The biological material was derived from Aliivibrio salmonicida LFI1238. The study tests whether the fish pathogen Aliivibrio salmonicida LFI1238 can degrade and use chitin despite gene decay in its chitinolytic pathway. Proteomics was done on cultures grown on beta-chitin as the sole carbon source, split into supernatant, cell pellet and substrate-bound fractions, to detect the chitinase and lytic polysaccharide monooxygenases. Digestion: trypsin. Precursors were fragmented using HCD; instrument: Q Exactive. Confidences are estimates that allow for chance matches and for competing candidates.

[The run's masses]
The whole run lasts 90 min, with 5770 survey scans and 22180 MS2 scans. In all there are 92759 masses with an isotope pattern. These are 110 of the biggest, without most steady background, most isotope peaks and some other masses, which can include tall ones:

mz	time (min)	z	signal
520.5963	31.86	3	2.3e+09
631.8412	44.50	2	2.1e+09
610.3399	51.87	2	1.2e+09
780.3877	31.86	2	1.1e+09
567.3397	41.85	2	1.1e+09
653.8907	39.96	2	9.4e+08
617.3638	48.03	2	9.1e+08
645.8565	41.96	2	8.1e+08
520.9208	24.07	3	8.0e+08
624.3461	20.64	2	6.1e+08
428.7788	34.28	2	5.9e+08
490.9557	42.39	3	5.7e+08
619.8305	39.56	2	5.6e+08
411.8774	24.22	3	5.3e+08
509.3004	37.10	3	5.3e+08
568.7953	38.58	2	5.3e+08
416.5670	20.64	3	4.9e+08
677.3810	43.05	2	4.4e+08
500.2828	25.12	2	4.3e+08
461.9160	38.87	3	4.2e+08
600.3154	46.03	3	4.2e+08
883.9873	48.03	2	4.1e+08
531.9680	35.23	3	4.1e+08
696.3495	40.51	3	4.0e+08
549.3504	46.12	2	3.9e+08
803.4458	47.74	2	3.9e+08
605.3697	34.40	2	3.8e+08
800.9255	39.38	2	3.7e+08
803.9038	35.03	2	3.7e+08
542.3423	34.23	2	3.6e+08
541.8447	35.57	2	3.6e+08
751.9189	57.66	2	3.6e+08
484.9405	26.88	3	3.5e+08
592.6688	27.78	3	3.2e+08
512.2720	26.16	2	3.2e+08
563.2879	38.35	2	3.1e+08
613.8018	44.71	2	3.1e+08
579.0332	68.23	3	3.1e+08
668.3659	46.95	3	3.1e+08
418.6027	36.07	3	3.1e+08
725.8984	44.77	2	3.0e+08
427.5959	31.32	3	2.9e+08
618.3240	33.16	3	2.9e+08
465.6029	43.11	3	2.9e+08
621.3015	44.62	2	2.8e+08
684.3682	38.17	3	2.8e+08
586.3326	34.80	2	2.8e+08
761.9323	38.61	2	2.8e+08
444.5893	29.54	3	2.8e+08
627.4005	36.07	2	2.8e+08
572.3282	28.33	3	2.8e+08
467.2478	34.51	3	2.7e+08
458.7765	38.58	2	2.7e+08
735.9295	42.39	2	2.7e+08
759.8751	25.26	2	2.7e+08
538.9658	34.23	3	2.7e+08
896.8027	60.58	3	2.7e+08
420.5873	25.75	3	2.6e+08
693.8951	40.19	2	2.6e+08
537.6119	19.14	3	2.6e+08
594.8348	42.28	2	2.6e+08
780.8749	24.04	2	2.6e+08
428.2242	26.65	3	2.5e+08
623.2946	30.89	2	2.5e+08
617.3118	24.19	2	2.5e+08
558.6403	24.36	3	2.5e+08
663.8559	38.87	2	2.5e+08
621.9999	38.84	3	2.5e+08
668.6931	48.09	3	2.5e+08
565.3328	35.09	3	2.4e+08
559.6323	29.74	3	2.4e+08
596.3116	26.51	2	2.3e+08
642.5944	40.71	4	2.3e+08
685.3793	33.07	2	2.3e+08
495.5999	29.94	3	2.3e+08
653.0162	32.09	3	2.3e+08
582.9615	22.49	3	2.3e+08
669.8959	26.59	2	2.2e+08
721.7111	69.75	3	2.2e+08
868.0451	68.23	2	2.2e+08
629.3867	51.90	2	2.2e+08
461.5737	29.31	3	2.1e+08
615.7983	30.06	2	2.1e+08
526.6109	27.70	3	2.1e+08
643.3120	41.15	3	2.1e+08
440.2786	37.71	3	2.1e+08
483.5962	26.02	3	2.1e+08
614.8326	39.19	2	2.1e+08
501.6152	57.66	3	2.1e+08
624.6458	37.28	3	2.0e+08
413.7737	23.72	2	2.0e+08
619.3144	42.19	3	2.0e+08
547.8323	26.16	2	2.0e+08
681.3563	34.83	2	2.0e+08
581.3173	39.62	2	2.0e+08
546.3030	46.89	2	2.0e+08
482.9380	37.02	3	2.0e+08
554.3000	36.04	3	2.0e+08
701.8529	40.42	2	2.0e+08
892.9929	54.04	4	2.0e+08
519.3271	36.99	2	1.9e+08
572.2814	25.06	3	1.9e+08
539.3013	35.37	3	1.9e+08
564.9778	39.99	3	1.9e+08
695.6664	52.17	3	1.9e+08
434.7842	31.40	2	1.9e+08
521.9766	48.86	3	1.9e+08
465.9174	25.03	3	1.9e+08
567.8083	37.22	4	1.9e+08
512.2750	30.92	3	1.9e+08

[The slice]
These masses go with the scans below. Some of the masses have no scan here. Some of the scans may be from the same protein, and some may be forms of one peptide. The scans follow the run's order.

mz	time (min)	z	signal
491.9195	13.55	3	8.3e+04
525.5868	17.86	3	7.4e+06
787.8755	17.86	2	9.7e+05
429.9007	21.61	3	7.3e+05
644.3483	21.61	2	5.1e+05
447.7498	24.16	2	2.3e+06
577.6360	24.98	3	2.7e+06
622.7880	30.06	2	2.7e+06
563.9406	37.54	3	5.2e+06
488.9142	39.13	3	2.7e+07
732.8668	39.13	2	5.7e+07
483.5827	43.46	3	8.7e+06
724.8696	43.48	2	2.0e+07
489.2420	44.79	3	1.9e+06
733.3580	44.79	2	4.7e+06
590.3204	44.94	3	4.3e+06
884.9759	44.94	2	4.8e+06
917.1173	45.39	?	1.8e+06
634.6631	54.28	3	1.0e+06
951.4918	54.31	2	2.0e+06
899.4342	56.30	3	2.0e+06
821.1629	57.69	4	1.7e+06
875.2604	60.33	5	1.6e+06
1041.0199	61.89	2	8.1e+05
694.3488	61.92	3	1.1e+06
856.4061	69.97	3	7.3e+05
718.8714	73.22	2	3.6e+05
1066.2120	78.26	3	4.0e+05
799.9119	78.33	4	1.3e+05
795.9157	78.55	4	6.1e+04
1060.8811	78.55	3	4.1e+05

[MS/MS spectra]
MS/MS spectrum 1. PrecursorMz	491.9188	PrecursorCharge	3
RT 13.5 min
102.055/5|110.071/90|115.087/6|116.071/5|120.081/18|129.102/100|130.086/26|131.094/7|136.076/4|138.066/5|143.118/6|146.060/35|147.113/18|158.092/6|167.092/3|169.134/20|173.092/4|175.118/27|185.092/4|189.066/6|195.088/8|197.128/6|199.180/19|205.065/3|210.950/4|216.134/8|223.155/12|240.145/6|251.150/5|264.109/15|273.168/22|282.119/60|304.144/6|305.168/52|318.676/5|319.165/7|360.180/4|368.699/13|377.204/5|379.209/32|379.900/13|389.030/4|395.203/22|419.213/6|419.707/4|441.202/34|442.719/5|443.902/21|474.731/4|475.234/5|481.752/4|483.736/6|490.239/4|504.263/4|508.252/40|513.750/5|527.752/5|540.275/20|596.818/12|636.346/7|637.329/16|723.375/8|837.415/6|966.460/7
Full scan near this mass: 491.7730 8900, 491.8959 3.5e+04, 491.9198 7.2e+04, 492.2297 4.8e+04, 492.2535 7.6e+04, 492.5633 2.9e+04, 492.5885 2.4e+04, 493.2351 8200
Call: SGHIIENSKEGFR, firm, 99%
Protein: Phosphoribosylaminoimidazole-succinocarboxamide synthase (purC, B6EMJ7)
Matched peaks: 102.06 Imm-E; 110.07 Imm-H; 120.08 Imm-F; 158.09 y1-NH3; 167.09 internal-GH-CO; 175.12 y1; 195.09 internal-GH; 216.13 internal-SK; 223.16 internal-HI-CO; 251.15 internal-HI; 264.11 b3-H2O; 282.12 b3; 318.68 y5^2+; 319.17 b6^2+; 379.21 y3; 395.20 b4; 419.21 y7^2+; 419.71 b8^2+; 443.90 y11^3+; 474.73 y8-H2O^2+; 475.23 b9-NH3^2+; 483.74 y8^2+; 490.24 y4-H2O; 508.25 y4; 540.28 y9^2+; 596.82 y10^2+; 636.35 y5; 637.33 b6; 723.38 y6; 837.42 y7; 966.46 y8

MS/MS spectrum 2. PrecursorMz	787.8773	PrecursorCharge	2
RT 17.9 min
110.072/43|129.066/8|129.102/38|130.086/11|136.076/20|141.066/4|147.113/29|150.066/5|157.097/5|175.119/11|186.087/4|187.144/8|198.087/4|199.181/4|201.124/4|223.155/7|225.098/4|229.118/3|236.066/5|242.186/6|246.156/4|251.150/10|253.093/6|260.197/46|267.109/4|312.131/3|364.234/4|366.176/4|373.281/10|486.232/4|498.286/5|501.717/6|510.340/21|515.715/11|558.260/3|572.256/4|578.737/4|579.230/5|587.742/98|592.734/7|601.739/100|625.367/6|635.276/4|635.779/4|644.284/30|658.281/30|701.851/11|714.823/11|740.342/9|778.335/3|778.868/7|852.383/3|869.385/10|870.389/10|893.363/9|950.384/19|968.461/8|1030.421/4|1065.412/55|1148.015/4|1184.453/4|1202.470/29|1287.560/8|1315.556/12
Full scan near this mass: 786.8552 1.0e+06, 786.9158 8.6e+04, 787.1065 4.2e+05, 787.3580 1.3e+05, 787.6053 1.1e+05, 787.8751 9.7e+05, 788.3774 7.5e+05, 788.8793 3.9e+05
Call: GDYEDRVDDHIIK, firm, 99%
Protein: Pole-localizer protein TmaR (tmaR, B6ERM4)
Matched peaks: 110.07 Imm-H; 129.10 y1-H2O; 130.09 y1-NH3; 136.08 Imm-Y; 147.11 y1; 223.16 internal-HI-CO; 225.10 internal-DH-CO; 242.19 y2-H2O; 251.15 internal-HI; 253.09 internal-DH; 260.20 y2; 364.23 internal-HII; 366.18 internal-DHI; 373.28 y3; 486.23 internal-DRVD; 498.29 y8^2+; 510.34 y4; 592.73 b10-H2O^2+; 601.74 b10^2+; 625.37 y5; 658.28 b11^2+; 701.85 y11^2+; 714.82 b12^2+; 778.87 precursor-H2O^2+; 950.38 b8; 1065.41 b9; 1184.45 b10-H2O; 1202.47 b10; 1287.56 a11; 1315.56 b11

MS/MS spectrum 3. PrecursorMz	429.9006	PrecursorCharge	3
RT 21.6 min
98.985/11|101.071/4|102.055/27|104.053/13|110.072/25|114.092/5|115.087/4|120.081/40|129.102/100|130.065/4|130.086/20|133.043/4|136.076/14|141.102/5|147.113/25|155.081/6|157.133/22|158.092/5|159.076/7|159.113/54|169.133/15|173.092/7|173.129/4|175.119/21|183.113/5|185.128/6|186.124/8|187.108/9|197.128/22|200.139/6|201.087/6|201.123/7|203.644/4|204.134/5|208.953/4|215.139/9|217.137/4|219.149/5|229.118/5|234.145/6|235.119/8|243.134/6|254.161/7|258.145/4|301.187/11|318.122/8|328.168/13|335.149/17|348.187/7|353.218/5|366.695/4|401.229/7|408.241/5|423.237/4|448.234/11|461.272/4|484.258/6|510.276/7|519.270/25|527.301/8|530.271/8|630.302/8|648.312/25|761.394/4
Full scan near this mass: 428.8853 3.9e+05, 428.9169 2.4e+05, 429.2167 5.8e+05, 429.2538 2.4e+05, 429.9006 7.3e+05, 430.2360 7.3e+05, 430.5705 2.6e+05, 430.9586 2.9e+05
Call: AKPVMIEAIC(cam)R, firm, 98%
Protein: Phosphoribosylaminoimidazole-succinocarboxamide synthase (purC, B6EMJ7)
Matched peaks: 102.06 Imm-E; 104.05 Imm-M; 133.04 Imm-C(cam); 158.09 y1-NH3; 175.12 y1; 183.11 b2-NH3; 200.14 b2; 318.12 y2-NH3; 328.17 internal-PVM; 335.15 y2; 448.23 y3; 510.28 b5-NH3; 519.27 y4; 527.30 b5; 630.30 y5-H2O; 648.31 y5; 761.39 y6

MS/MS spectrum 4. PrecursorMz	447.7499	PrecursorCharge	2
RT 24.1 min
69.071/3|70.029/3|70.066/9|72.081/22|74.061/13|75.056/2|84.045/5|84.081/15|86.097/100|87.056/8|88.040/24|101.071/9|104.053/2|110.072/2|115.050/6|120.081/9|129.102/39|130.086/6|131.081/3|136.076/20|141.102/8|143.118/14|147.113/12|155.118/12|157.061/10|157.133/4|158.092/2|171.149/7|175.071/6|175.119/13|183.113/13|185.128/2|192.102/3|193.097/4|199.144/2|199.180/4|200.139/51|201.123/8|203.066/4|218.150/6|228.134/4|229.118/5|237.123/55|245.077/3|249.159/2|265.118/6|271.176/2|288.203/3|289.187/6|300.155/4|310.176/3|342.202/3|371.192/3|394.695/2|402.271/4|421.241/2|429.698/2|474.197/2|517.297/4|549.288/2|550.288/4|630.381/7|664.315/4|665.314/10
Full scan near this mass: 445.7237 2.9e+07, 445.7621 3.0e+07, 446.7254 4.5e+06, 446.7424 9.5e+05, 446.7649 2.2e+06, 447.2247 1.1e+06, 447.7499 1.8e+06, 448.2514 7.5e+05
Call: TYLDIAAK, firm, 99%
Protein: Phosphoribosylaminoimidazole-succinocarboxamide synthase (purC, B6EMJ7)
Matched peaks: 74.06 a1; 84.08 Imm-K-NH3; 86.10 Imm-L/I; 88.04 Imm-D; 129.10 y1-H2O; 130.09 y1-NH3; 136.08 Imm-Y; 147.11 y1; 200.14 y2-H2O; 201.12 y2-NH3; 218.15 y2; 237.12 a2; 265.12 b2; 271.18 y3-H2O; 289.19 y3; 300.16 internal-DIA; 342.20 internal-LDI; 371.19 internal-DIAA; 402.27 y4; 517.30 y5; 630.38 y6

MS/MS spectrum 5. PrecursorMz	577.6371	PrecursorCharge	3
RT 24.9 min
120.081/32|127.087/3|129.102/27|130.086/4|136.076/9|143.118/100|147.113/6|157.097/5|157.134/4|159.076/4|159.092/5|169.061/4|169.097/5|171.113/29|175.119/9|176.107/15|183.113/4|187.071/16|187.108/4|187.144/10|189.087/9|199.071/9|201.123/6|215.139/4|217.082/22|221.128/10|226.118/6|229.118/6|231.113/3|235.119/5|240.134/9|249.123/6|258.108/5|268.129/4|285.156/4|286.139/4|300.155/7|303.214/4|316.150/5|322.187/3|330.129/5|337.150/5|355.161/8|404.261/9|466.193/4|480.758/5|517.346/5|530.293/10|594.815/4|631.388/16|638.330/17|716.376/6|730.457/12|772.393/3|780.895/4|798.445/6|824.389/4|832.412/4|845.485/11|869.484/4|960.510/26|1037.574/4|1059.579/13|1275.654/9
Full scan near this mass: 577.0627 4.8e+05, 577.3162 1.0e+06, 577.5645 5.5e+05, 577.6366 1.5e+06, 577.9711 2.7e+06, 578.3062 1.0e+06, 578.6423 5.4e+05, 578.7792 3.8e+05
Call: GIEGVSEVDDVNITRK, firm, 99%
Protein: Phosphoribosylaminoimidazole-succinocarboxamide synthase (purC, B6EMJ7)
Matched peaks: 129.10 y1-H2O; 130.09 y1-NH3; 143.12 a2; 147.11 y1; 157.10 internal-GV; 159.08 internal-EG-CO; 169.06 internal-EG-H2O; 169.10 internal-VS-H2O; 171.11 b2; 187.07 internal-EG; 187.11 internal-VS; 187.14 internal-IT-CO; 189.09 internal-SE-CO; 199.07 internal-SE-H2O; 201.12 internal-EV-CO; 215.14 internal-IT; 217.08 internal-SE; 229.12 internal-EV; 268.13 internal-EGV-H2O; 286.14 internal-EGV; 300.16 b3; 303.21 y2; 316.15 internal-VSE; 330.13 internal-VDD; 404.26 y3; 480.76 y8^2+; 517.35 y4; 530.29 y9^2+; 594.82 y10^2+; 631.39 y5; 638.33 y11^2+; 716.38 y13^2+; 730.46 y6; 780.90 y14^2+; 845.49 y7; 960.51 y8; 1059.58 y9; 1275.65 y11

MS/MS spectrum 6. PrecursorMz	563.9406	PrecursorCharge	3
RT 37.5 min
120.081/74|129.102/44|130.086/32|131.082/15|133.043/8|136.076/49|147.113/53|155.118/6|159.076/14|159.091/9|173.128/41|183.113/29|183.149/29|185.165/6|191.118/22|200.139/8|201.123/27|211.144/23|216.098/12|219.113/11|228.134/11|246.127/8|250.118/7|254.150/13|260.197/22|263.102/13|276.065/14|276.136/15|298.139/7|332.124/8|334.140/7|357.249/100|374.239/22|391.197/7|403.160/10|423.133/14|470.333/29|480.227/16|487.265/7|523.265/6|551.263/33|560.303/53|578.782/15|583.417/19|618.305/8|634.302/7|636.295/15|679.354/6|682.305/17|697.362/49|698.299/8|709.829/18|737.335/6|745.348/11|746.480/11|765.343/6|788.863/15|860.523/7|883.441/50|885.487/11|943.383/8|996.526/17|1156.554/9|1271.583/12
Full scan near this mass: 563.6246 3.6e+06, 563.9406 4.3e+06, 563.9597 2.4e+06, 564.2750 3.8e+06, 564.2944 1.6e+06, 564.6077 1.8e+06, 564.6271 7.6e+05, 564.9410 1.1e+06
Call: ISAFDC(cam)IWHGEGGLK, firm, 99%
Protein: Phosphoribosylaminoimidazole-succinocarboxamide synthase (purC, B6EMJ7)
Matched peaks: 120.08 Imm-F; 129.10 y1-H2O; 130.09 y1-NH3; 131.08 internal-SA-CO; 133.04 Imm-C(cam); 147.11 y1; 159.08 internal-SA; 159.09 Imm-W; 173.13 a2; 183.11 b2-H2O; 191.12 internal-AF-CO; 201.12 b2; 219.11 internal-AF; 228.13 internal-GGL; 254.15 b3-H2O; 260.20 y2; 263.10 internal-FD; 276.07 internal-DC(cam); 334.14 internal-AFD; 374.24 y4; 423.13 internal-FDC(cam); 560.30 y6; 578.78 y10^2+; 636.30 y11^2+; 679.35 y7-H2O; 697.36 y7; 709.83 y12^2+; 745.35 y13^2+; 788.86 y14^2+; 883.44 y8; 996.53 y9; 1156.55 y10; 1271.58 y11
Probable co-eluting peptide: KGM(ox)FAM(ox)MNYLLPLK (3+), giving 357.25 y3; 470.33 y4; 480.23 b4; 551.26 b5; 583.42 y5; 698.30 b6; 746.48 y6; 860.52 y7; 943.38 b8

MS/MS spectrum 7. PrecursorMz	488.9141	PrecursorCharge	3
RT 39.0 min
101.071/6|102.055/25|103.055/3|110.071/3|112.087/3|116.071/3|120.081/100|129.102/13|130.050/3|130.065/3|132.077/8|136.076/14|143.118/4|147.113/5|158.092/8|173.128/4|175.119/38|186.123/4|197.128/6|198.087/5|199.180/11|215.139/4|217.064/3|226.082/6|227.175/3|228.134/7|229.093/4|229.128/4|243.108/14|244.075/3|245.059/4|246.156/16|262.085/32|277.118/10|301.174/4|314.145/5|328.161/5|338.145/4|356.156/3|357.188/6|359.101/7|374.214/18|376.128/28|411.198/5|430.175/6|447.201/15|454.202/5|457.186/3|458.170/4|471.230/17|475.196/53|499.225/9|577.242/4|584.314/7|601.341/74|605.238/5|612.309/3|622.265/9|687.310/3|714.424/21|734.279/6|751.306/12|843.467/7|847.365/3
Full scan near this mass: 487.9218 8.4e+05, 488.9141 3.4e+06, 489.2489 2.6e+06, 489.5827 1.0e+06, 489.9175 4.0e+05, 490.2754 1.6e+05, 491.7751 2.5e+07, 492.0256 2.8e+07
Call: M(ox)NNVFEIINQAR, firm, 99%
Protein: Pole-localizer protein TmaR (tmaR, B6ERM4)
Matched peaks: 101.07 Imm-Q; 102.06 Imm-E; 112.09 Imm-R-NH3; 120.08 Imm-F; 158.09 y1-NH3; 175.12 y1; 198.09 b2-CH4SO; 199.18 internal-II-CO; 227.18 internal-II; 228.13 internal-IN; 229.09 internal-NN; 229.13 y2-NH3; 243.11 internal-NQ; 244.08 b2-H2O; 245.06 b2-NH3; 246.16 y2; 262.09 b2; 277.12 internal-FE; 301.17 y5^2+; 314.15 internal-NQA; 328.16 internal-NNV; 357.19 y3-NH3; 359.10 b3-NH3; 374.21 y3; 376.13 b3; 411.20 b4-CH4SO; 447.20 a4; 457.19 b4-H2O; 458.17 b4-NH3; 471.23 y4-NH3; 475.20 b4; 584.31 y5-NH3; 601.34 y5; 605.24 b5-NH3; 622.27 b5; 687.31 b6-CH4SO; 714.42 y6; 734.28 b6-NH3; 751.31 b6; 843.47 y7; 847.37 b7-NH3

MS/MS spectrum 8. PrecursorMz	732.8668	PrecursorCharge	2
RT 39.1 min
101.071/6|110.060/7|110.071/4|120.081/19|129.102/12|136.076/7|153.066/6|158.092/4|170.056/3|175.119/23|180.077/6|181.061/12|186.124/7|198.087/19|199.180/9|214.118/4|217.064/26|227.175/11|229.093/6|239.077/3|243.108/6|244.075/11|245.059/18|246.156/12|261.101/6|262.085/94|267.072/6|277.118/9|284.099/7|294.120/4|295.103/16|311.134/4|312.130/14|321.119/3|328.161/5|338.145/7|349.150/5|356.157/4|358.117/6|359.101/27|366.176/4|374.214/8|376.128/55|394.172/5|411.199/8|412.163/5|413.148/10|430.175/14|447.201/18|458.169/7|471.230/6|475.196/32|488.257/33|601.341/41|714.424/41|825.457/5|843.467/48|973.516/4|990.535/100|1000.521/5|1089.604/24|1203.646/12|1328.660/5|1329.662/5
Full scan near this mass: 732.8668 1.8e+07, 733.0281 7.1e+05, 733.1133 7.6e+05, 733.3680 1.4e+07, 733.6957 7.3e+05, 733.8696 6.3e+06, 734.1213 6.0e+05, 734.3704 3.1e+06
The same neutral mass as scan 7, in a different charge state and at about the same time. The peaks in common include that scan's b3, b4, y1, y2, y3, y5, y6 and y7.
Call: M(ox)NNVFEIINQAR, firm, 99%
Protein: Pole-localizer protein TmaR (tmaR, B6ERM4)
Matched peaks: 101.07 Imm-Q; 120.08 Imm-F; 158.09 y1-NH3; 175.12 y1; 186.12 internal-NV-CO; 198.09 b2-CH4SO; 199.18 internal-II-CO; 214.12 internal-NV; 227.18 internal-II; 229.09 internal-NN; 243.11 internal-NQ; 244.08 b2-H2O; 245.06 b2-NH3; 246.16 y2; 262.09 b2; 277.12 internal-FE; 312.13 b3-CH4SO; 328.16 internal-NNV; 358.12 b3-H2O; 359.10 b3-NH3; 374.21 y3; 376.13 b3; 411.20 b4-CH4SO; 447.20 a4; 458.17 b4-NH3; 471.23 y4-NH3; 475.20 b4; 488.26 y4; 601.34 y5; 714.42 y6; 825.46 y7-H2O; 843.47 y7; 973.52 y8-NH3; 990.54 y8; 1089.60 y9; 1203.65 y10

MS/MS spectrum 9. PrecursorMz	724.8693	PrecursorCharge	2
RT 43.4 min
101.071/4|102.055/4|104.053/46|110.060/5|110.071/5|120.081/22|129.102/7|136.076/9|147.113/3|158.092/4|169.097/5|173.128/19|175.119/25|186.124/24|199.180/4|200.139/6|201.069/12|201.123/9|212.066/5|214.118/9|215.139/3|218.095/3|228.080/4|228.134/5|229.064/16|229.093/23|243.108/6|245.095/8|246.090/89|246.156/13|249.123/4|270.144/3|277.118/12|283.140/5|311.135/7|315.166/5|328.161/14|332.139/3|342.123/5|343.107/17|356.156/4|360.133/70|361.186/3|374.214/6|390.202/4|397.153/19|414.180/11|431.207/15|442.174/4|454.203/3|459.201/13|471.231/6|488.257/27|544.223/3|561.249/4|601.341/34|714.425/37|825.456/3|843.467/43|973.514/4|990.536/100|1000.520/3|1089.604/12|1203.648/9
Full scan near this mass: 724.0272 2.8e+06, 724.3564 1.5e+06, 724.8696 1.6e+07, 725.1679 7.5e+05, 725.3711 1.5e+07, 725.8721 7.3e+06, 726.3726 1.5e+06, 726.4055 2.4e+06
Against scan 8, the neutral mass is about 16.00 Da lighter. The peaks in common include scan 8's y3, y4, y5, y6, y7, y8, y9 and y10. Moved by the same mass: scan 8's b2 to 246.09, b3 to 360.13, b4 to 459.20.
Call: MNNVFEIINQAR, firm, 99%
Protein: Pole-localizer protein TmaR (tmaR, B6ERM4)
Matched peaks: 101.07 Imm-Q; 102.06 Imm-E; 104.05 Imm-M; 120.08 Imm-F; 158.09 y1-NH3; 175.12 y1; 186.12 internal-NV-CO; 200.14 internal-IN-CO; 214.12 internal-NV; 218.10 a2; 228.08 b2-H2O; 228.13 internal-IN; 229.06 b2-NH3; 229.09 internal-NN; 243.11 internal-NQ; 246.09 b2; 246.16 y2; 249.12 internal-FE-CO; 277.12 internal-FE; 328.16 internal-NNV; 332.14 a3; 342.12 b3-H2O; 343.11 b3-NH3; 360.13 b3; 361.19 internal-NVF; 374.21 y3; 390.20 internal-FEI; 431.21 a4; 442.17 b4-NH3; 459.20 b4; 471.23 y4-NH3; 488.26 y4; 601.34 y5; 714.43 y6; 825.46 y7-H2O; 843.47 y7; 973.51 y8-NH3; 990.54 y8; 1089.60 y9; 1203.65 y10

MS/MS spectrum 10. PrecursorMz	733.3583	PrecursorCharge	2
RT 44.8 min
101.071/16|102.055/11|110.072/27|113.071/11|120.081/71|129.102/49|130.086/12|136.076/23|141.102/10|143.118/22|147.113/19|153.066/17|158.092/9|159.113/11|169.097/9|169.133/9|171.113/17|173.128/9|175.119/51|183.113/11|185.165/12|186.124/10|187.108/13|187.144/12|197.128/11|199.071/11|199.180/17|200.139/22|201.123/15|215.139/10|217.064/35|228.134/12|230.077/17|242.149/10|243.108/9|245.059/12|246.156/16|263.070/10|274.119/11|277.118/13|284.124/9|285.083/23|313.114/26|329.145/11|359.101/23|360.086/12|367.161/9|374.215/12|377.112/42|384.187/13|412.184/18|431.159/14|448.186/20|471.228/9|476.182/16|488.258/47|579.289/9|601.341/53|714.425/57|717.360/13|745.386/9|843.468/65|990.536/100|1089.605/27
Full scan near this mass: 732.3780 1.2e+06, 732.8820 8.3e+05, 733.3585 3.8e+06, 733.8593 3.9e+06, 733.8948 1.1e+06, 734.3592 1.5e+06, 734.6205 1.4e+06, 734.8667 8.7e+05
Compared with scan 7, the neutral mass is about 0.98 Da heavier. Shared peaks include scan 7's y1, y2, y3, y5, y6 and y7. Shifted by that mass: that scan's b2 to 263.07, b3 to 377.11, b4 to 476.18.
Call: M(ox)N(deam)NVFEIINQAR, good, 95%
Protein: Pole-localizer protein TmaR (tmaR, B6ERM4)
Matched peaks: 101.07 Imm-Q; 102.06 Imm-E; 120.08 Imm-F; 158.09 y1-NH3; 175.12 y1; 199.07 b2-CH4SO; 200.14 internal-IN-CO; 228.13 internal-IN; 230.08 internal-N(deam)N; 243.11 internal-NQ; 245.06 b2-H2O; 246.16 y2; 263.07 b2; 277.12 internal-FE; 313.11 b3-CH4SO; 329.15 internal-N(deam)NV; 359.10 b3-H2O; 360.09 b3-NH3; 374.22 y3; 377.11 b3; 412.18 b4-CH4SO; 448.19 a4; 471.23 y4-NH3; 476.18 b4; 488.26 y4; 601.34 y5; 714.43 y6; 843.47 y7; 990.54 y8; 1089.61 y9

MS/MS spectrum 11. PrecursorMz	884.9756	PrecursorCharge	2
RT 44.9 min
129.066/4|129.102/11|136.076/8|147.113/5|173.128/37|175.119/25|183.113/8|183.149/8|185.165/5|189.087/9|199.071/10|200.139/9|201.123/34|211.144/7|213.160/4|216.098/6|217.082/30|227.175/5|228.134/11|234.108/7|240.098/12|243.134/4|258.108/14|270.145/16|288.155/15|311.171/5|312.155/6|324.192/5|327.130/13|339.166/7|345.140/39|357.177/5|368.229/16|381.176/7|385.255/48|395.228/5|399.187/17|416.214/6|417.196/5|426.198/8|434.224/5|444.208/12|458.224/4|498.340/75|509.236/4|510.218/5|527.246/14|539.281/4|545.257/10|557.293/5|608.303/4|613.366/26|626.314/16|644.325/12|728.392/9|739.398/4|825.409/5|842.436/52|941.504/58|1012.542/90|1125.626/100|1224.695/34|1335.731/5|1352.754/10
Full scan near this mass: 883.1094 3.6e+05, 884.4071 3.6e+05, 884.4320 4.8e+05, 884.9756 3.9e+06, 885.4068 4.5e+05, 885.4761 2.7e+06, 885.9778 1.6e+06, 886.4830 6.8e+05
Call: SLSEQVLAVNDDLPIR, firm, 99%
Protein: Phosphoribosylaminoimidazole-succinocarboxamide synthase (purC, B6EMJ7)
Matched peaks: 173.13 a2; 175.12 y1; 183.11 b2-H2O; 183.15 internal-LP-CO; 185.17 internal-VL-CO; 189.09 internal-SE-CO; 199.07 internal-SE-H2O; 200.14 internal-QV-CO; 201.12 b2; 211.14 internal-LP; 213.16 internal-VL; 217.08 internal-SE; 228.13 internal-QV; 240.10 internal-EQ-H2O; 258.11 internal-EQ; 270.15 b3-H2O; 288.16 b3; 327.13 internal-SEQ-H2O; 339.17 internal-EQV-H2O; 345.14 internal-SEQ; 357.18 internal-EQV; 368.23 y3-NH3; 385.26 y3; 399.19 b4-H2O; 417.20 b4; 444.21 internal-SEQV; 458.22 internal-LSEQ; 498.34 y4; 527.25 b5-H2O; 545.26 b5; 613.37 y5; 626.31 b6-H2O; 644.33 b6; 728.39 y6; 739.40 b7-H2O; 825.41 y7-NH3; 842.44 y7; 941.50 y8; 1012.54 y9; 1125.63 y10; 1224.70 y11; 1335.73 y12-NH3; 1352.75 y12

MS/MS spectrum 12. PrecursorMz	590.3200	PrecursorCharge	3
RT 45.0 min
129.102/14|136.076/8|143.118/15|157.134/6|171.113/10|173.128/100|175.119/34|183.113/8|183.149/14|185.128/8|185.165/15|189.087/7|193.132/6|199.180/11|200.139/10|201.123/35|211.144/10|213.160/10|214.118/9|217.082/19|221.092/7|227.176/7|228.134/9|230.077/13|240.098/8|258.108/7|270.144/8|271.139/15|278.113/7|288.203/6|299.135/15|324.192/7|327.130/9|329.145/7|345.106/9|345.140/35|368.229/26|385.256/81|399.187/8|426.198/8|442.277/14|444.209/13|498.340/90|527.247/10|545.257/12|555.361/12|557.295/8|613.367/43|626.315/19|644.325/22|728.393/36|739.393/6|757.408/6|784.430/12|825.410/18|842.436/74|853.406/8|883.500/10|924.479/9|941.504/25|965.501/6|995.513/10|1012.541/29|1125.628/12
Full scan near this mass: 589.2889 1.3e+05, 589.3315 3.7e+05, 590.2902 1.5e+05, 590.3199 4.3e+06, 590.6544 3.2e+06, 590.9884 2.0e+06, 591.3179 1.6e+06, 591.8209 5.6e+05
Same neutral mass as scan 11, at another charge and at about the same time. The peaks in common include that scan's y3, y4, y5, y6, y7, y8, y9 and y10.
Call: SLSEQVLAVNDDLPIR, firm, 99%
Protein: Phosphoribosylaminoimidazole-succinocarboxamide synthase (purC, B6EMJ7)
Matched peaks: 143.12 internal-AV-CO; 157.13 internal-LA-CO; 171.11 internal-AV; 173.13 a2; 175.12 y1; 183.11 b2-H2O; 183.15 internal-LP-CO; 185.13 internal-LA; 185.17 internal-VL-CO; 189.09 internal-SE-CO; 193.13 y3^2+; 200.14 internal-QV-CO; 201.12 b2; 211.14 internal-LP; 213.16 internal-VL; 214.12 internal-VN; 217.08 internal-SE; 228.13 internal-QV; 230.08 internal-ND; 240.10 internal-EQ-H2O; 258.11 internal-EQ; 270.14 b3-H2O; 288.20 y2; 327.13 internal-SEQ-H2O; 329.15 internal-VND; 345.11 internal-NDD; 345.14 internal-SEQ; 368.23 y3-NH3; 385.26 y3; 399.19 b4-H2O; 444.21 internal-SEQV; 498.34 y4; 527.25 b5-H2O; 545.26 b5; 613.37 y5; 626.32 b6-H2O; 644.33 b6; 728.39 y6; 739.39 b7-H2O; 757.41 b7; 825.41 y7-NH3; 842.44 y7; 924.48 y8-NH3; 941.50 y8; 995.51 y9-NH3; 1012.54 y9; 1125.63 y10

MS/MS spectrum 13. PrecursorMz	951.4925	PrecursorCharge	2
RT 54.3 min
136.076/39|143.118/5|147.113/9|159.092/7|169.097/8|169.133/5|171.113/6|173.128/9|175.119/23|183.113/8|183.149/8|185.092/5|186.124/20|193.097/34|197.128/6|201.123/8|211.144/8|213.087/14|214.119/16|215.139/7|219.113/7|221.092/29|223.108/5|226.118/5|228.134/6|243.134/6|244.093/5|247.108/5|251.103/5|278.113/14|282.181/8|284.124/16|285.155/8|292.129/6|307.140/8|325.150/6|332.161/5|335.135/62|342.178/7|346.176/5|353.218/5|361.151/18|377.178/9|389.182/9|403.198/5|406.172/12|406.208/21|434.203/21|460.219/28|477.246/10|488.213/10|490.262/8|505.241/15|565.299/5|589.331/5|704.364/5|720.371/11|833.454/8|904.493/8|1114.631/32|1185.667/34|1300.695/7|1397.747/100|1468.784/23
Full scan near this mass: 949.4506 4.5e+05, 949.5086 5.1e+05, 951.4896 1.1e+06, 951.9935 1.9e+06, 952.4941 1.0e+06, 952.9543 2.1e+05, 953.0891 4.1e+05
Call: GYNVAPDAPLAIMVISDR, firm, 99%
Protein: Phosphoribosylaminoimidazole-succinocarboxamide synthase (purC, B6EMJ7)
Matched peaks: 136.08 Imm-Y; 143.12 internal-VA-CO; 169.10 internal-AP; 171.11 internal-VA; 173.13 internal-IS-CO; 175.12 y1; 183.11 internal-IS-H2O; 183.15 internal-PL-CO; 185.09 internal-PD-CO; 186.12 internal-NV-CO; 193.10 a2; 201.12 internal-IS; 211.14 internal-PL; 213.09 internal-PD; 214.12 internal-NV; 221.09 b2; 278.11 internal-YN; 282.18 internal-APL; 284.12 internal-APD; 285.16 internal-NVA; 307.14 a3; 335.14 b3; 353.22 internal-APLA; 377.18 y3; 406.21 a4; 434.20 b4; 477.25 a5; 488.21 b5-NH3; 490.26 y4; 505.24 b5; 565.30 internal-PDAPLA; 589.33 y5; 720.37 y6; 833.45 y7; 904.49 y8; 1114.63 y10; 1185.67 y11; 1300.70 y12; 1397.75 y13; 1468.78 y14

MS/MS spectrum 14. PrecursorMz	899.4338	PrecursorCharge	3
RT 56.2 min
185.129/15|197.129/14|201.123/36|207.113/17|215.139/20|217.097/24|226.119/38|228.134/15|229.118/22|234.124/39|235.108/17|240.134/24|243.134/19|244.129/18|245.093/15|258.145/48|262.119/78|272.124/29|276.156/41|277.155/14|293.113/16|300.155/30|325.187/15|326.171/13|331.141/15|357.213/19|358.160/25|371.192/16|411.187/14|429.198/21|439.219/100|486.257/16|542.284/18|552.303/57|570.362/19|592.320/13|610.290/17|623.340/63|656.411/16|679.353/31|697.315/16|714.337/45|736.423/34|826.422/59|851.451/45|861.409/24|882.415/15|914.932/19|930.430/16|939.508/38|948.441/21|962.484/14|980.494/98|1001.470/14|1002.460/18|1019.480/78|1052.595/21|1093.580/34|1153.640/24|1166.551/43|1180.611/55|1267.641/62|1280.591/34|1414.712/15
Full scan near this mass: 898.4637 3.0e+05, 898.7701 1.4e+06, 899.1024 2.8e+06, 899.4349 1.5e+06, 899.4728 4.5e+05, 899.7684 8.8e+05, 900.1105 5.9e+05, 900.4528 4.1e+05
Call: KDIENNFSAFNFSSIEDIALYEK selected as M+2, good, 90%; else KDIENNFSAFN(deam)FSSIEDIALYEK selected as M+1, speculative, 5%
Protein: Phosphoribosylaminoimidazole-succinocarboxamide synthase (purC, B6EMJ7)
Matched peaks for the first candidate: 185.13 internal-IA; 201.12 internal-SI; 207.11 internal-FS-CO; 215.14 internal-IE-CO; 217.10 internal-FS-H2O; 226.12 b2-H2O; 229.12 internal-DI; 234.12 internal-NF-CO; 235.11 internal-FS; 243.13 internal-IE; 244.13 b2; 258.15 y2-H2O; 262.12 internal-NF; 276.16 y2; 277.16 internal-LY; 293.11 internal-YE; 300.16 internal-DIA; 357.21 b3; 358.16 internal-DIE; 429.20 internal-EDIA; 439.22 y3; 486.26 b4; 552.30 y4; 623.34 y5; 697.32 b6-NH3; 714.34 b6; 736.42 y6; 851.45 y7; 861.41 b7; 930.43 b8-H2O; 948.44 b8; 962.48 y8-H2O; 980.49 y8; 1001.47 b9-H2O; 1002.46 b9-NH3; 1019.48 b9; 1093.58 y9; 1166.55 b10; 1180.61 y10; 1267.64 y11; 1280.59 b11; 1414.71 y12

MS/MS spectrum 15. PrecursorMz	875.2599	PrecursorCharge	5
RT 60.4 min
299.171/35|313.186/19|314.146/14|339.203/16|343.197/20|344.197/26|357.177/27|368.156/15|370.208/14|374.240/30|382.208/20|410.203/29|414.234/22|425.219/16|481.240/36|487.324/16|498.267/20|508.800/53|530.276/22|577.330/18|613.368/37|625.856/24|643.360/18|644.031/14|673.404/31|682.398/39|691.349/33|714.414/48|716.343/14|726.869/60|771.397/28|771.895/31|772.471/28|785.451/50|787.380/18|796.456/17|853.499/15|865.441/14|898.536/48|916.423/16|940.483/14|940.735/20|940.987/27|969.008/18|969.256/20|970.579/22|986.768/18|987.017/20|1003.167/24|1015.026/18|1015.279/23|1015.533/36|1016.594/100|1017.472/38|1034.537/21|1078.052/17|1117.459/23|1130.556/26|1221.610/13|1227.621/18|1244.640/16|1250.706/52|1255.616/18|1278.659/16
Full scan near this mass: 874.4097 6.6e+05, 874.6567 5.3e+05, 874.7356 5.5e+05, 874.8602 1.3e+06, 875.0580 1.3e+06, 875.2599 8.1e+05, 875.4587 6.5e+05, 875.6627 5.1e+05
Call: GAALNAISNHWFQLFKDNNLADSHILDIPHPFVWIVQK selected as M+3, tentative, 40%; else GAALNAISNHWFQLFKDN(deam)NLADSHILDIPHPFVWIVQK selected as M+2, speculative, 15%; else GAALNAISNHWFQLFKDNN(deam)LADSHILDIPHPFVWIVQK selected as M+2, speculative, 15%; else GAALNAISN(deam)HWFQLFKDNNLADSHILDIPHPFVWIVQK selected as M+2, speculative, 15%
Protein: Phosphoribosylaminoimidazole-succinocarboxamide synthase (purC, B6EMJ7)
Matched peaks for the first candidate: 299.17 internal-ALN; 313.19 b4; 344.20 internal-PFV; 370.21 internal-AALN; 374.24 y3; 410.20 b5-NH3; 481.24 b6-NH3; 487.32 y4; 498.27 b6; 508.80 y8^2+; 530.28 internal-PFVW; 577.33 y9^2+; 625.86 y10^2+; 643.36 internal-PFVWI; 673.40 y5; 682.40 y11^2+; 772.47 y6; 796.46 y13^2+; 1016.59 y8; 1250.71 y10; 1255.62 b23-H2O^2+

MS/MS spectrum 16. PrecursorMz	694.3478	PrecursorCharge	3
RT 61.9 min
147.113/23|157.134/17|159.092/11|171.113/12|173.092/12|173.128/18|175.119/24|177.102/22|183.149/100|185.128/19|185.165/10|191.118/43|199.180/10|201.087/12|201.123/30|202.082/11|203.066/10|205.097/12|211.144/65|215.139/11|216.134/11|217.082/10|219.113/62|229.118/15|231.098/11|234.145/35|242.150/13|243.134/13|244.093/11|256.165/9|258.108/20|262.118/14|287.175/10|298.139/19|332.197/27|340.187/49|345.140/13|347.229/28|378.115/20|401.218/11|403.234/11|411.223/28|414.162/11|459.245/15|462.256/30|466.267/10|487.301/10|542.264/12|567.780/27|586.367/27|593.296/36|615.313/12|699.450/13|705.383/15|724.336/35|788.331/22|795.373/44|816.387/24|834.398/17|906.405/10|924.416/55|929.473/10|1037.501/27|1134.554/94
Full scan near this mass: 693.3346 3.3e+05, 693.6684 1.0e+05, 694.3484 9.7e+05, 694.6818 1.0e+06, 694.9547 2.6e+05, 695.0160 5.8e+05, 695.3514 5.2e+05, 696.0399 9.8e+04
Call: FALATENSLPLEAMMDLSK, firm, 99%
Protein: Phosphoribosylaminoimidazole-succinocarboxamide synthase (purC, B6EMJ7)
Matched peaks: 147.11 y1; 157.13 internal-AL-CO; 173.09 internal-AT; 173.13 internal-SL-CO; 183.15 internal-LP-CO; 185.13 internal-AL; 191.12 a2; 201.09 internal-EA; 201.12 internal-SL; 202.08 internal-NS; 211.14 internal-LP; 215.14 internal-LE-CO; 216.13 y2-H2O; 219.11 b2; 229.12 internal-DL; 231.10 internal-TE; 234.15 y2; 243.13 internal-LE; 244.09 internal-EN; 256.17 internal-ALA; 332.20 b3; 340.19 internal-PLE; 345.14 internal-TEN; 347.23 y3; 378.12 internal-MMD; 403.23 b4; 411.22 internal-PLEA; 462.26 y4; 542.26 internal-PLEAM; 567.78 y10^2+; 593.30 y5; 615.31 b6-H2O; 724.34 y6; 795.37 y7; 816.39 b8-H2O; 834.40 b8; 906.41 y8-H2O; 924.42 y8; 929.47 b9-H2O; 1037.50 y9; 1134.55 y10

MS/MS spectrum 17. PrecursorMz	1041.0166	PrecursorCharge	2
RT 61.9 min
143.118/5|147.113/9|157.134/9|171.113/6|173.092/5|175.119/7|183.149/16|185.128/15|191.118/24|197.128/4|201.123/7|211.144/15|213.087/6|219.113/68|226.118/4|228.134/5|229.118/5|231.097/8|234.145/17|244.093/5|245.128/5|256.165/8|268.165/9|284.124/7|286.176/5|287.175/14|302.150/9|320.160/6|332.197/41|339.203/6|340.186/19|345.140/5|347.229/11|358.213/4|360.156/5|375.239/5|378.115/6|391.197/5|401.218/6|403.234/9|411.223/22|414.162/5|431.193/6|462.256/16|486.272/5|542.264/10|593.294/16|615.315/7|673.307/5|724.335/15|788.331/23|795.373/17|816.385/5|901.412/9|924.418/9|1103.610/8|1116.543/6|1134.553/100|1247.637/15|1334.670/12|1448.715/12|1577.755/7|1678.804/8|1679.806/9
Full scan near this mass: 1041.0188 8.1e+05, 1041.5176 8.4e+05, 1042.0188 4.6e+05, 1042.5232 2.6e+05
The same neutral mass as scan 16, in a different charge state and at about the same time. Recurring here: that scan's y2, y3, y4, y5, y6, y7, y8 and y10.
Call: FALATENSLPLEAMMDLSK, firm, 99%
Protein: Phosphoribosylaminoimidazole-succinocarboxamide synthase (purC, B6EMJ7)
Matched peaks: 147.11 y1; 157.13 internal-AL-CO; 173.09 internal-AT; 183.15 internal-LP-CO; 185.13 internal-AL; 191.12 a2; 201.12 internal-SL; 211.14 internal-LP; 213.09 internal-TE-H2O; 219.11 b2; 229.12 internal-DL; 231.10 internal-TE; 234.15 y2; 244.09 internal-EN; 256.17 internal-ALA; 268.17 internal-LAT-H2O; 286.18 internal-LAT; 332.20 b3; 340.19 internal-PLE; 345.14 internal-TEN; 347.23 y3; 360.16 internal-MDL; 375.24 a4; 378.12 internal-MMD; 403.23 b4; 411.22 internal-PLEA; 462.26 y4; 486.27 b5-H2O; 542.26 internal-PLEAM; 593.29 y5; 615.32 b6-H2O; 673.31 internal-PLEAMM; 724.34 y6; 795.37 y7; 816.39 b8-H2O; 924.42 y8; 1116.54 y10-H2O; 1134.55 y10; 1247.64 y11; 1334.67 y12; 1448.72 y13; 1577.76 y14; 1678.80 y15; 1679.81 y15 M+1

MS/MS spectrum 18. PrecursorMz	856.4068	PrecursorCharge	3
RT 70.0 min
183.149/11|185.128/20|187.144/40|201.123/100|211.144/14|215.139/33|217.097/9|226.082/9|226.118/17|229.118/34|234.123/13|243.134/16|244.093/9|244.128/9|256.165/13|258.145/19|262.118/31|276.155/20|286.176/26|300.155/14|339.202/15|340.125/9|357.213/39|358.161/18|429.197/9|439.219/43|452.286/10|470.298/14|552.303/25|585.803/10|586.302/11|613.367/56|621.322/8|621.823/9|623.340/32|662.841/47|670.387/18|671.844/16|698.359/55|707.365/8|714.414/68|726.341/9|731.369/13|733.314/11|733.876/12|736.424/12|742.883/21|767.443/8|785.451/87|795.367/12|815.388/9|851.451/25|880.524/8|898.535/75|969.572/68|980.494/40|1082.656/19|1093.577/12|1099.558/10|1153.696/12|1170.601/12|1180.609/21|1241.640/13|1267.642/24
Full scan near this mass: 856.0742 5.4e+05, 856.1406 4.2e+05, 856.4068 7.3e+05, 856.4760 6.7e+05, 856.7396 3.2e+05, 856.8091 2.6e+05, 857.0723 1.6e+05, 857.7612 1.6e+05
Call: DIENNFSAFNFSSIEDIALYEK selected as M+1, firm, 98%
Protein: Phosphoribosylaminoimidazole-succinocarboxamide synthase (purC, B6EMJ7)
Matched peaks: 201.12 a2; 229.12 b2; 258.15 y2-H2O; 276.16 y2; 300.16 internal-DIA; 358.16 b3; 429.20 internal-EDIA; 439.22 y3; 552.30 y4; 623.34 y5; 733.31 b6; 736.42 y6; 851.45 y7; 980.49 y8; 1093.58 y9; 1180.61 y10; 1267.64 y11

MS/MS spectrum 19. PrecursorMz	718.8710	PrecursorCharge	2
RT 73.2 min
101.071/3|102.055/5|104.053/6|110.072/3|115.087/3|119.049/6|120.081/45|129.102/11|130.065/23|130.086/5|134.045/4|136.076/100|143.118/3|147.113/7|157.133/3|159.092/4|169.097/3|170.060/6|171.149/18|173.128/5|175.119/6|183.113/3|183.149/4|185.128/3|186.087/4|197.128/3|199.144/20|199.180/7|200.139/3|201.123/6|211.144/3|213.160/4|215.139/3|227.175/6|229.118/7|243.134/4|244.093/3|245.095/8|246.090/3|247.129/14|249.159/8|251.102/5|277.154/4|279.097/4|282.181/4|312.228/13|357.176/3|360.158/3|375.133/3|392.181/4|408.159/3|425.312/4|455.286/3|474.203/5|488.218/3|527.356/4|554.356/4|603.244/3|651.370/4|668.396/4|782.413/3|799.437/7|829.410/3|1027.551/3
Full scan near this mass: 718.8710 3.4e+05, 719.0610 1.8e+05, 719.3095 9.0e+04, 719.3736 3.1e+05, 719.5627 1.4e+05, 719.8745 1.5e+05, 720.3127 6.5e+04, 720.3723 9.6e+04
Call: VVLLENMLDYID, firm, 99%
Protein: Pole-localizer protein TmaR (tmaR, B6ERM4)
Matched peaks: 102.06 Imm-E; 104.05 Imm-M; 134.05 y1; 136.08 Imm-Y; 171.15 a2; 199.14 b2; 199.18 internal-LL-CO; 213.16 internal-VL; 215.14 internal-LE-CO; 227.18 internal-LL; 229.12 y2-H2O; 243.13 internal-LE; 244.09 internal-EN; 246.09 internal-NM; 247.13 y2; 249.16 internal-YI-CO; 251.10 internal-DY-CO; 277.15 internal-YI; 279.10 internal-DY; 312.23 b3; 357.18 internal-LEN; 360.16 internal-MLD; 375.13 internal-ENM; 392.18 y3-H2O; 425.31 b4; 455.29 internal-VLLE; 474.20 internal-NMLD; 488.22 internal-LENM; 554.36 b5; 651.37 b6-NH3; 668.40 b6; 782.41 b7-NH3; 799.44 b7; 1027.55 b9

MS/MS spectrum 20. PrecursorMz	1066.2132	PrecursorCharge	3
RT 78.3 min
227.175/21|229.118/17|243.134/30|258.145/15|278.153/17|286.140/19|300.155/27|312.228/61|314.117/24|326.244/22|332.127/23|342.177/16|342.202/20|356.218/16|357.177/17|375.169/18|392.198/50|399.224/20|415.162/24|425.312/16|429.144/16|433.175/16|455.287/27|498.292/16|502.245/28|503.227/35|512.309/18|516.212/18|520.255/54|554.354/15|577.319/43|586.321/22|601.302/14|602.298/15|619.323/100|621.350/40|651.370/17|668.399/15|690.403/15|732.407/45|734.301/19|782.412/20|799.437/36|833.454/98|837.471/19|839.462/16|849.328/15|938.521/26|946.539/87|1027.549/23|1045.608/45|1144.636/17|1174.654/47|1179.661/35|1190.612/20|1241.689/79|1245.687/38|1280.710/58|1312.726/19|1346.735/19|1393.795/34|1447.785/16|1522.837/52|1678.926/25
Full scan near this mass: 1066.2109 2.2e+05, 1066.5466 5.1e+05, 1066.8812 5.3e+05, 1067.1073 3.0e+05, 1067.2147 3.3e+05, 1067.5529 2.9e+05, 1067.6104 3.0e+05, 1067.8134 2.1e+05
Against scan 19, this peptide measures about 1759.89 Da heavier. Shared peaks include scan 19's b3, b4, b5, b6, b7 and b9.
Call: VVLLENMLDYIDPSM(ox)TTAEVITIVQNMK, firm, 99%
Protein: Pole-localizer protein TmaR (tmaR, B6ERM4)
Matched peaks: 227.18 internal-LL; 229.12 internal-LD; 243.13 internal-LE; 278.15 y2; 300.16 internal-AEV; 312.23 b3; 314.12 internal-PSM(ox)-H2O; 326.24 internal-VLL; 332.13 internal-PSM(ox); 342.18 internal-VQN; 342.20 internal-EVI; 356.22 internal-LLE; 357.18 internal-LEN; 375.17 y3-NH3; 392.20 y3; 425.31 b4; 433.18 internal-PSM(ox)T; 455.29 internal-VLLE; 502.25 y4-H2O; 503.23 y4-NH3; 520.26 y4; 554.35 b5; 602.30 y5-NH3; 619.32 y5; 651.37 b6-NH3; 668.40 b6; 732.41 y6; 782.41 b7-NH3; 799.44 b7; 833.45 y7; 946.54 y8; 1027.55 b9; 1045.61 y9; 1174.65 y10; 1190.61 b10; 1245.69 y11; 1346.74 y12; 1447.79 y13

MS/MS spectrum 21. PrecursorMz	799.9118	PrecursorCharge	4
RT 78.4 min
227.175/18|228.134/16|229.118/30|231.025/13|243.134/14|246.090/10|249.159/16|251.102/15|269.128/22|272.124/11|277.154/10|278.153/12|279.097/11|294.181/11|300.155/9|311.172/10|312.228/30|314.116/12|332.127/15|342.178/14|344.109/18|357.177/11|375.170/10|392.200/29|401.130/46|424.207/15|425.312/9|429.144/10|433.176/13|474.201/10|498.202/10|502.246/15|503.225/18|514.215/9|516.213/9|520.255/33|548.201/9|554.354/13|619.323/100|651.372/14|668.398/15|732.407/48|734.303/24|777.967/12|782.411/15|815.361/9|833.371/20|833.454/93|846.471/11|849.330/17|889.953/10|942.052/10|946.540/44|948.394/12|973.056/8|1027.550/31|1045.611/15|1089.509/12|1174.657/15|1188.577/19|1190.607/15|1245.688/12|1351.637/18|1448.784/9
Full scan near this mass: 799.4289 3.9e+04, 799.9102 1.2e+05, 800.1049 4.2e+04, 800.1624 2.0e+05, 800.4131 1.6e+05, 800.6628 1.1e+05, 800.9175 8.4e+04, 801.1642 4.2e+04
Same neutral mass as scan 20, at another charge and at about the same time. The peaks in common include that scan's y4, y5, y6, y7, y8, y9, y10 and y11.
Call: VVLLENMLDYIDPSM(ox)TTAEVITIVQNMK, firm, 99%
Protein: Pole-localizer protein TmaR (tmaR, B6ERM4)
Matched peaks: 227.18 internal-LL; 228.13 internal-VQ; 229.12 internal-LD; 243.13 internal-LE; 246.09 internal-NM; 249.16 internal-YI-CO; 251.10 internal-DY-CO; 277.15 internal-YI; 278.15 y2; 279.10 internal-DY; 300.16 internal-AEV; 312.23 b3; 314.12 internal-PSM(ox)-H2O; 332.13 internal-PSM(ox); 342.18 internal-VQN; 357.18 internal-LEN; 375.17 y3-NH3; 392.20 y3; 425.31 b4; 433.18 internal-PSM(ox)T; 474.20 internal-NMLD; 502.25 y4-H2O; 503.23 y4-NH3; 520.26 y4; 554.35 b5; 619.32 y5; 651.37 b6-NH3; 668.40 b6; 732.41 y6; 782.41 b7-NH3; 833.45 y7; 889.95 y16^2+; 946.54 y8; 1027.55 b9; 1045.61 y9; 1174.66 y10; 1190.61 b10; 1245.69 y11

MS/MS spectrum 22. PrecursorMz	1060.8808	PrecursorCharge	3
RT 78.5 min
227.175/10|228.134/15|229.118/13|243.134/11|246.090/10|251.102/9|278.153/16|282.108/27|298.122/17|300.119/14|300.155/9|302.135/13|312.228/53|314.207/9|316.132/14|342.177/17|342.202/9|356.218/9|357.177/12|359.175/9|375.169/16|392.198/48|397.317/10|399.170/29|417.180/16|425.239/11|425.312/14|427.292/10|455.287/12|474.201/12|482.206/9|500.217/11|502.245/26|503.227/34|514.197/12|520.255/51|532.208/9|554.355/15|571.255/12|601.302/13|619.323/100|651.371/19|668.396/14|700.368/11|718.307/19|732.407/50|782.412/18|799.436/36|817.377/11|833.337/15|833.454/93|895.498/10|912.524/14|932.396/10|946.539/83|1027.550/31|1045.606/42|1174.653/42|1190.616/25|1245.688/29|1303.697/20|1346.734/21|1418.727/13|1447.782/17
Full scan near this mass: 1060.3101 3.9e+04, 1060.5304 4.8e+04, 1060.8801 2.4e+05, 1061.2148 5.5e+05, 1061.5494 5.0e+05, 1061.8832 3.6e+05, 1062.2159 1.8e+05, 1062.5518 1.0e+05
Compared with scan 20, the neutral mass is about 16.00 Da lighter. The peaks in common include that scan's y6, y7, y8, y9, y10, y11, y12 and y13.
Call: VVLLENMLDYIDPSMTTAEVITIVQNMK, firm, 99%
Protein: Pole-localizer protein TmaR (tmaR, B6ERM4)
Matched peaks: 227.18 internal-LL; 228.13 internal-VQ; 229.12 internal-LD; 243.13 internal-LE; 246.09 internal-NM; 278.15 y2; 282.11 internal-DPS-H2O; 298.12 internal-PSM-H2O; 300.12 internal-DPS; 300.16 internal-AEV; 302.14 internal-TAE; 312.23 b3; 314.21 internal-VIT; 316.13 internal-PSM; 342.18 internal-VQN; 342.20 internal-EVI; 356.22 internal-LLE; 357.18 internal-LEN; 359.18 internal-NML; 375.17 y3-NH3; 392.20 y3; 397.32 a4; 417.18 internal-PSMT; 425.31 b4; 427.29 internal-VITI; 455.29 internal-VLLE; 474.20 internal-NMLD; 502.25 y4-H2O; 503.23 y4-NH3; 520.26 y4; 554.36 b5; 619.32 y5; 651.37 b6-NH3; 668.40 b6; 732.41 y6; 782.41 b7-NH3; 799.44 b7; 833.45 y7; 895.50 b8-NH3; 912.52 b8; 946.54 y8; 1027.55 b9; 1045.61 y9; 1174.65 y10; 1190.62 b10; 1245.69 y11; 1303.70 b11; 1346.73 y12; 1418.73 b12; 1447.78 y13

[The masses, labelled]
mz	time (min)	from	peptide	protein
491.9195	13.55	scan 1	SGHIIENSKEGFR	purC
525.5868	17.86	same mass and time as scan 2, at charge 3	GDYEDRVDDHIIK	tmaR
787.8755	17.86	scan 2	GDYEDRVDDHIIK	tmaR
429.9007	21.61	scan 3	AKPVMIEAIC(cam)R	purC
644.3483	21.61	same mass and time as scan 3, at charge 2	AKPVMIEAIC(cam)R	purC
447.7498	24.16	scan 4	TYLDIAAK	purC
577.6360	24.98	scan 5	GIEGVSEVDDVNITRK	purC
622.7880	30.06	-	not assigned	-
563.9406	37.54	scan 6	ISAFDC(cam)IWHGEGGLK	purC
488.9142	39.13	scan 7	M(ox)NNVFEIINQAR	tmaR
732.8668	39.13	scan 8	M(ox)NNVFEIINQAR	tmaR
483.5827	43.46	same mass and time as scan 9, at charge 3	MNNVFEIINQAR	tmaR
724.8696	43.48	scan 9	MNNVFEIINQAR	tmaR
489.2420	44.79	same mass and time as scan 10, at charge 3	M(ox)N(deam)NVFEIINQAR	tmaR
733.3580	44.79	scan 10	M(ox)N(deam)NVFEIINQAR	tmaR
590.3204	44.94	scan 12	SLSEQVLAVNDDLPIR	purC
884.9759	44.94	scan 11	SLSEQVLAVNDDLPIR	purC
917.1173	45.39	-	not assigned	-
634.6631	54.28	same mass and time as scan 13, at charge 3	GYNVAPDAPLAIMVISDR	purC
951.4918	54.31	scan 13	GYNVAPDAPLAIMVISDR	purC
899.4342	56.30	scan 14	KDIENNFSAFNFSSIEDIALYEK selected as M+2	purC
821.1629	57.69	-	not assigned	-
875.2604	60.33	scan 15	GAALNAISNHWFQLFKDNNLADSHILDIPHPFVWIVQK selected as M+3 (uncertain)	purC
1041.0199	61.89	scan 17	FALATENSLPLEAMMDLSK	purC
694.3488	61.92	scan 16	FALATENSLPLEAMMDLSK	purC
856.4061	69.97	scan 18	DIENNFSAFNFSSIEDIALYEK selected as M+1	purC
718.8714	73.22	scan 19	VVLLENMLDYID	tmaR
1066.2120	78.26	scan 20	VVLLENMLDYIDPSM(ox)TTAEVITIVQNMK	tmaR
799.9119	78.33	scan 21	VVLLENMLDYIDPSM(ox)TTAEVITIVQNMK	tmaR
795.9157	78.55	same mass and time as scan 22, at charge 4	VVLLENMLDYIDPSMTTAEVITIVQNMK	tmaR
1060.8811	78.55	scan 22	VVLLENMLDYIDPSMTTAEVITIVQNMK	tmaR

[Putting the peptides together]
- Scans 1, 3, 4, 5, 6, 11, 12, 13, 14, 15, 16, 17 and 18: 11 peptides of Phosphoribosylaminoimidazole-succinocarboxamide synthase (purC, B6EMJ7). These scans cover residues 2-17, 46-78, 84-132, 180-217, 278-290 and 313-339 of its 367 residues.
- Scans 2, 7, 8, 9, 10, 19, 20, 21 and 22: 4 peptides of Pole-localizer protein TmaR (tmaR, B6ERM4). These scans cover residues 1-12 and 35-75 of its 102 residues.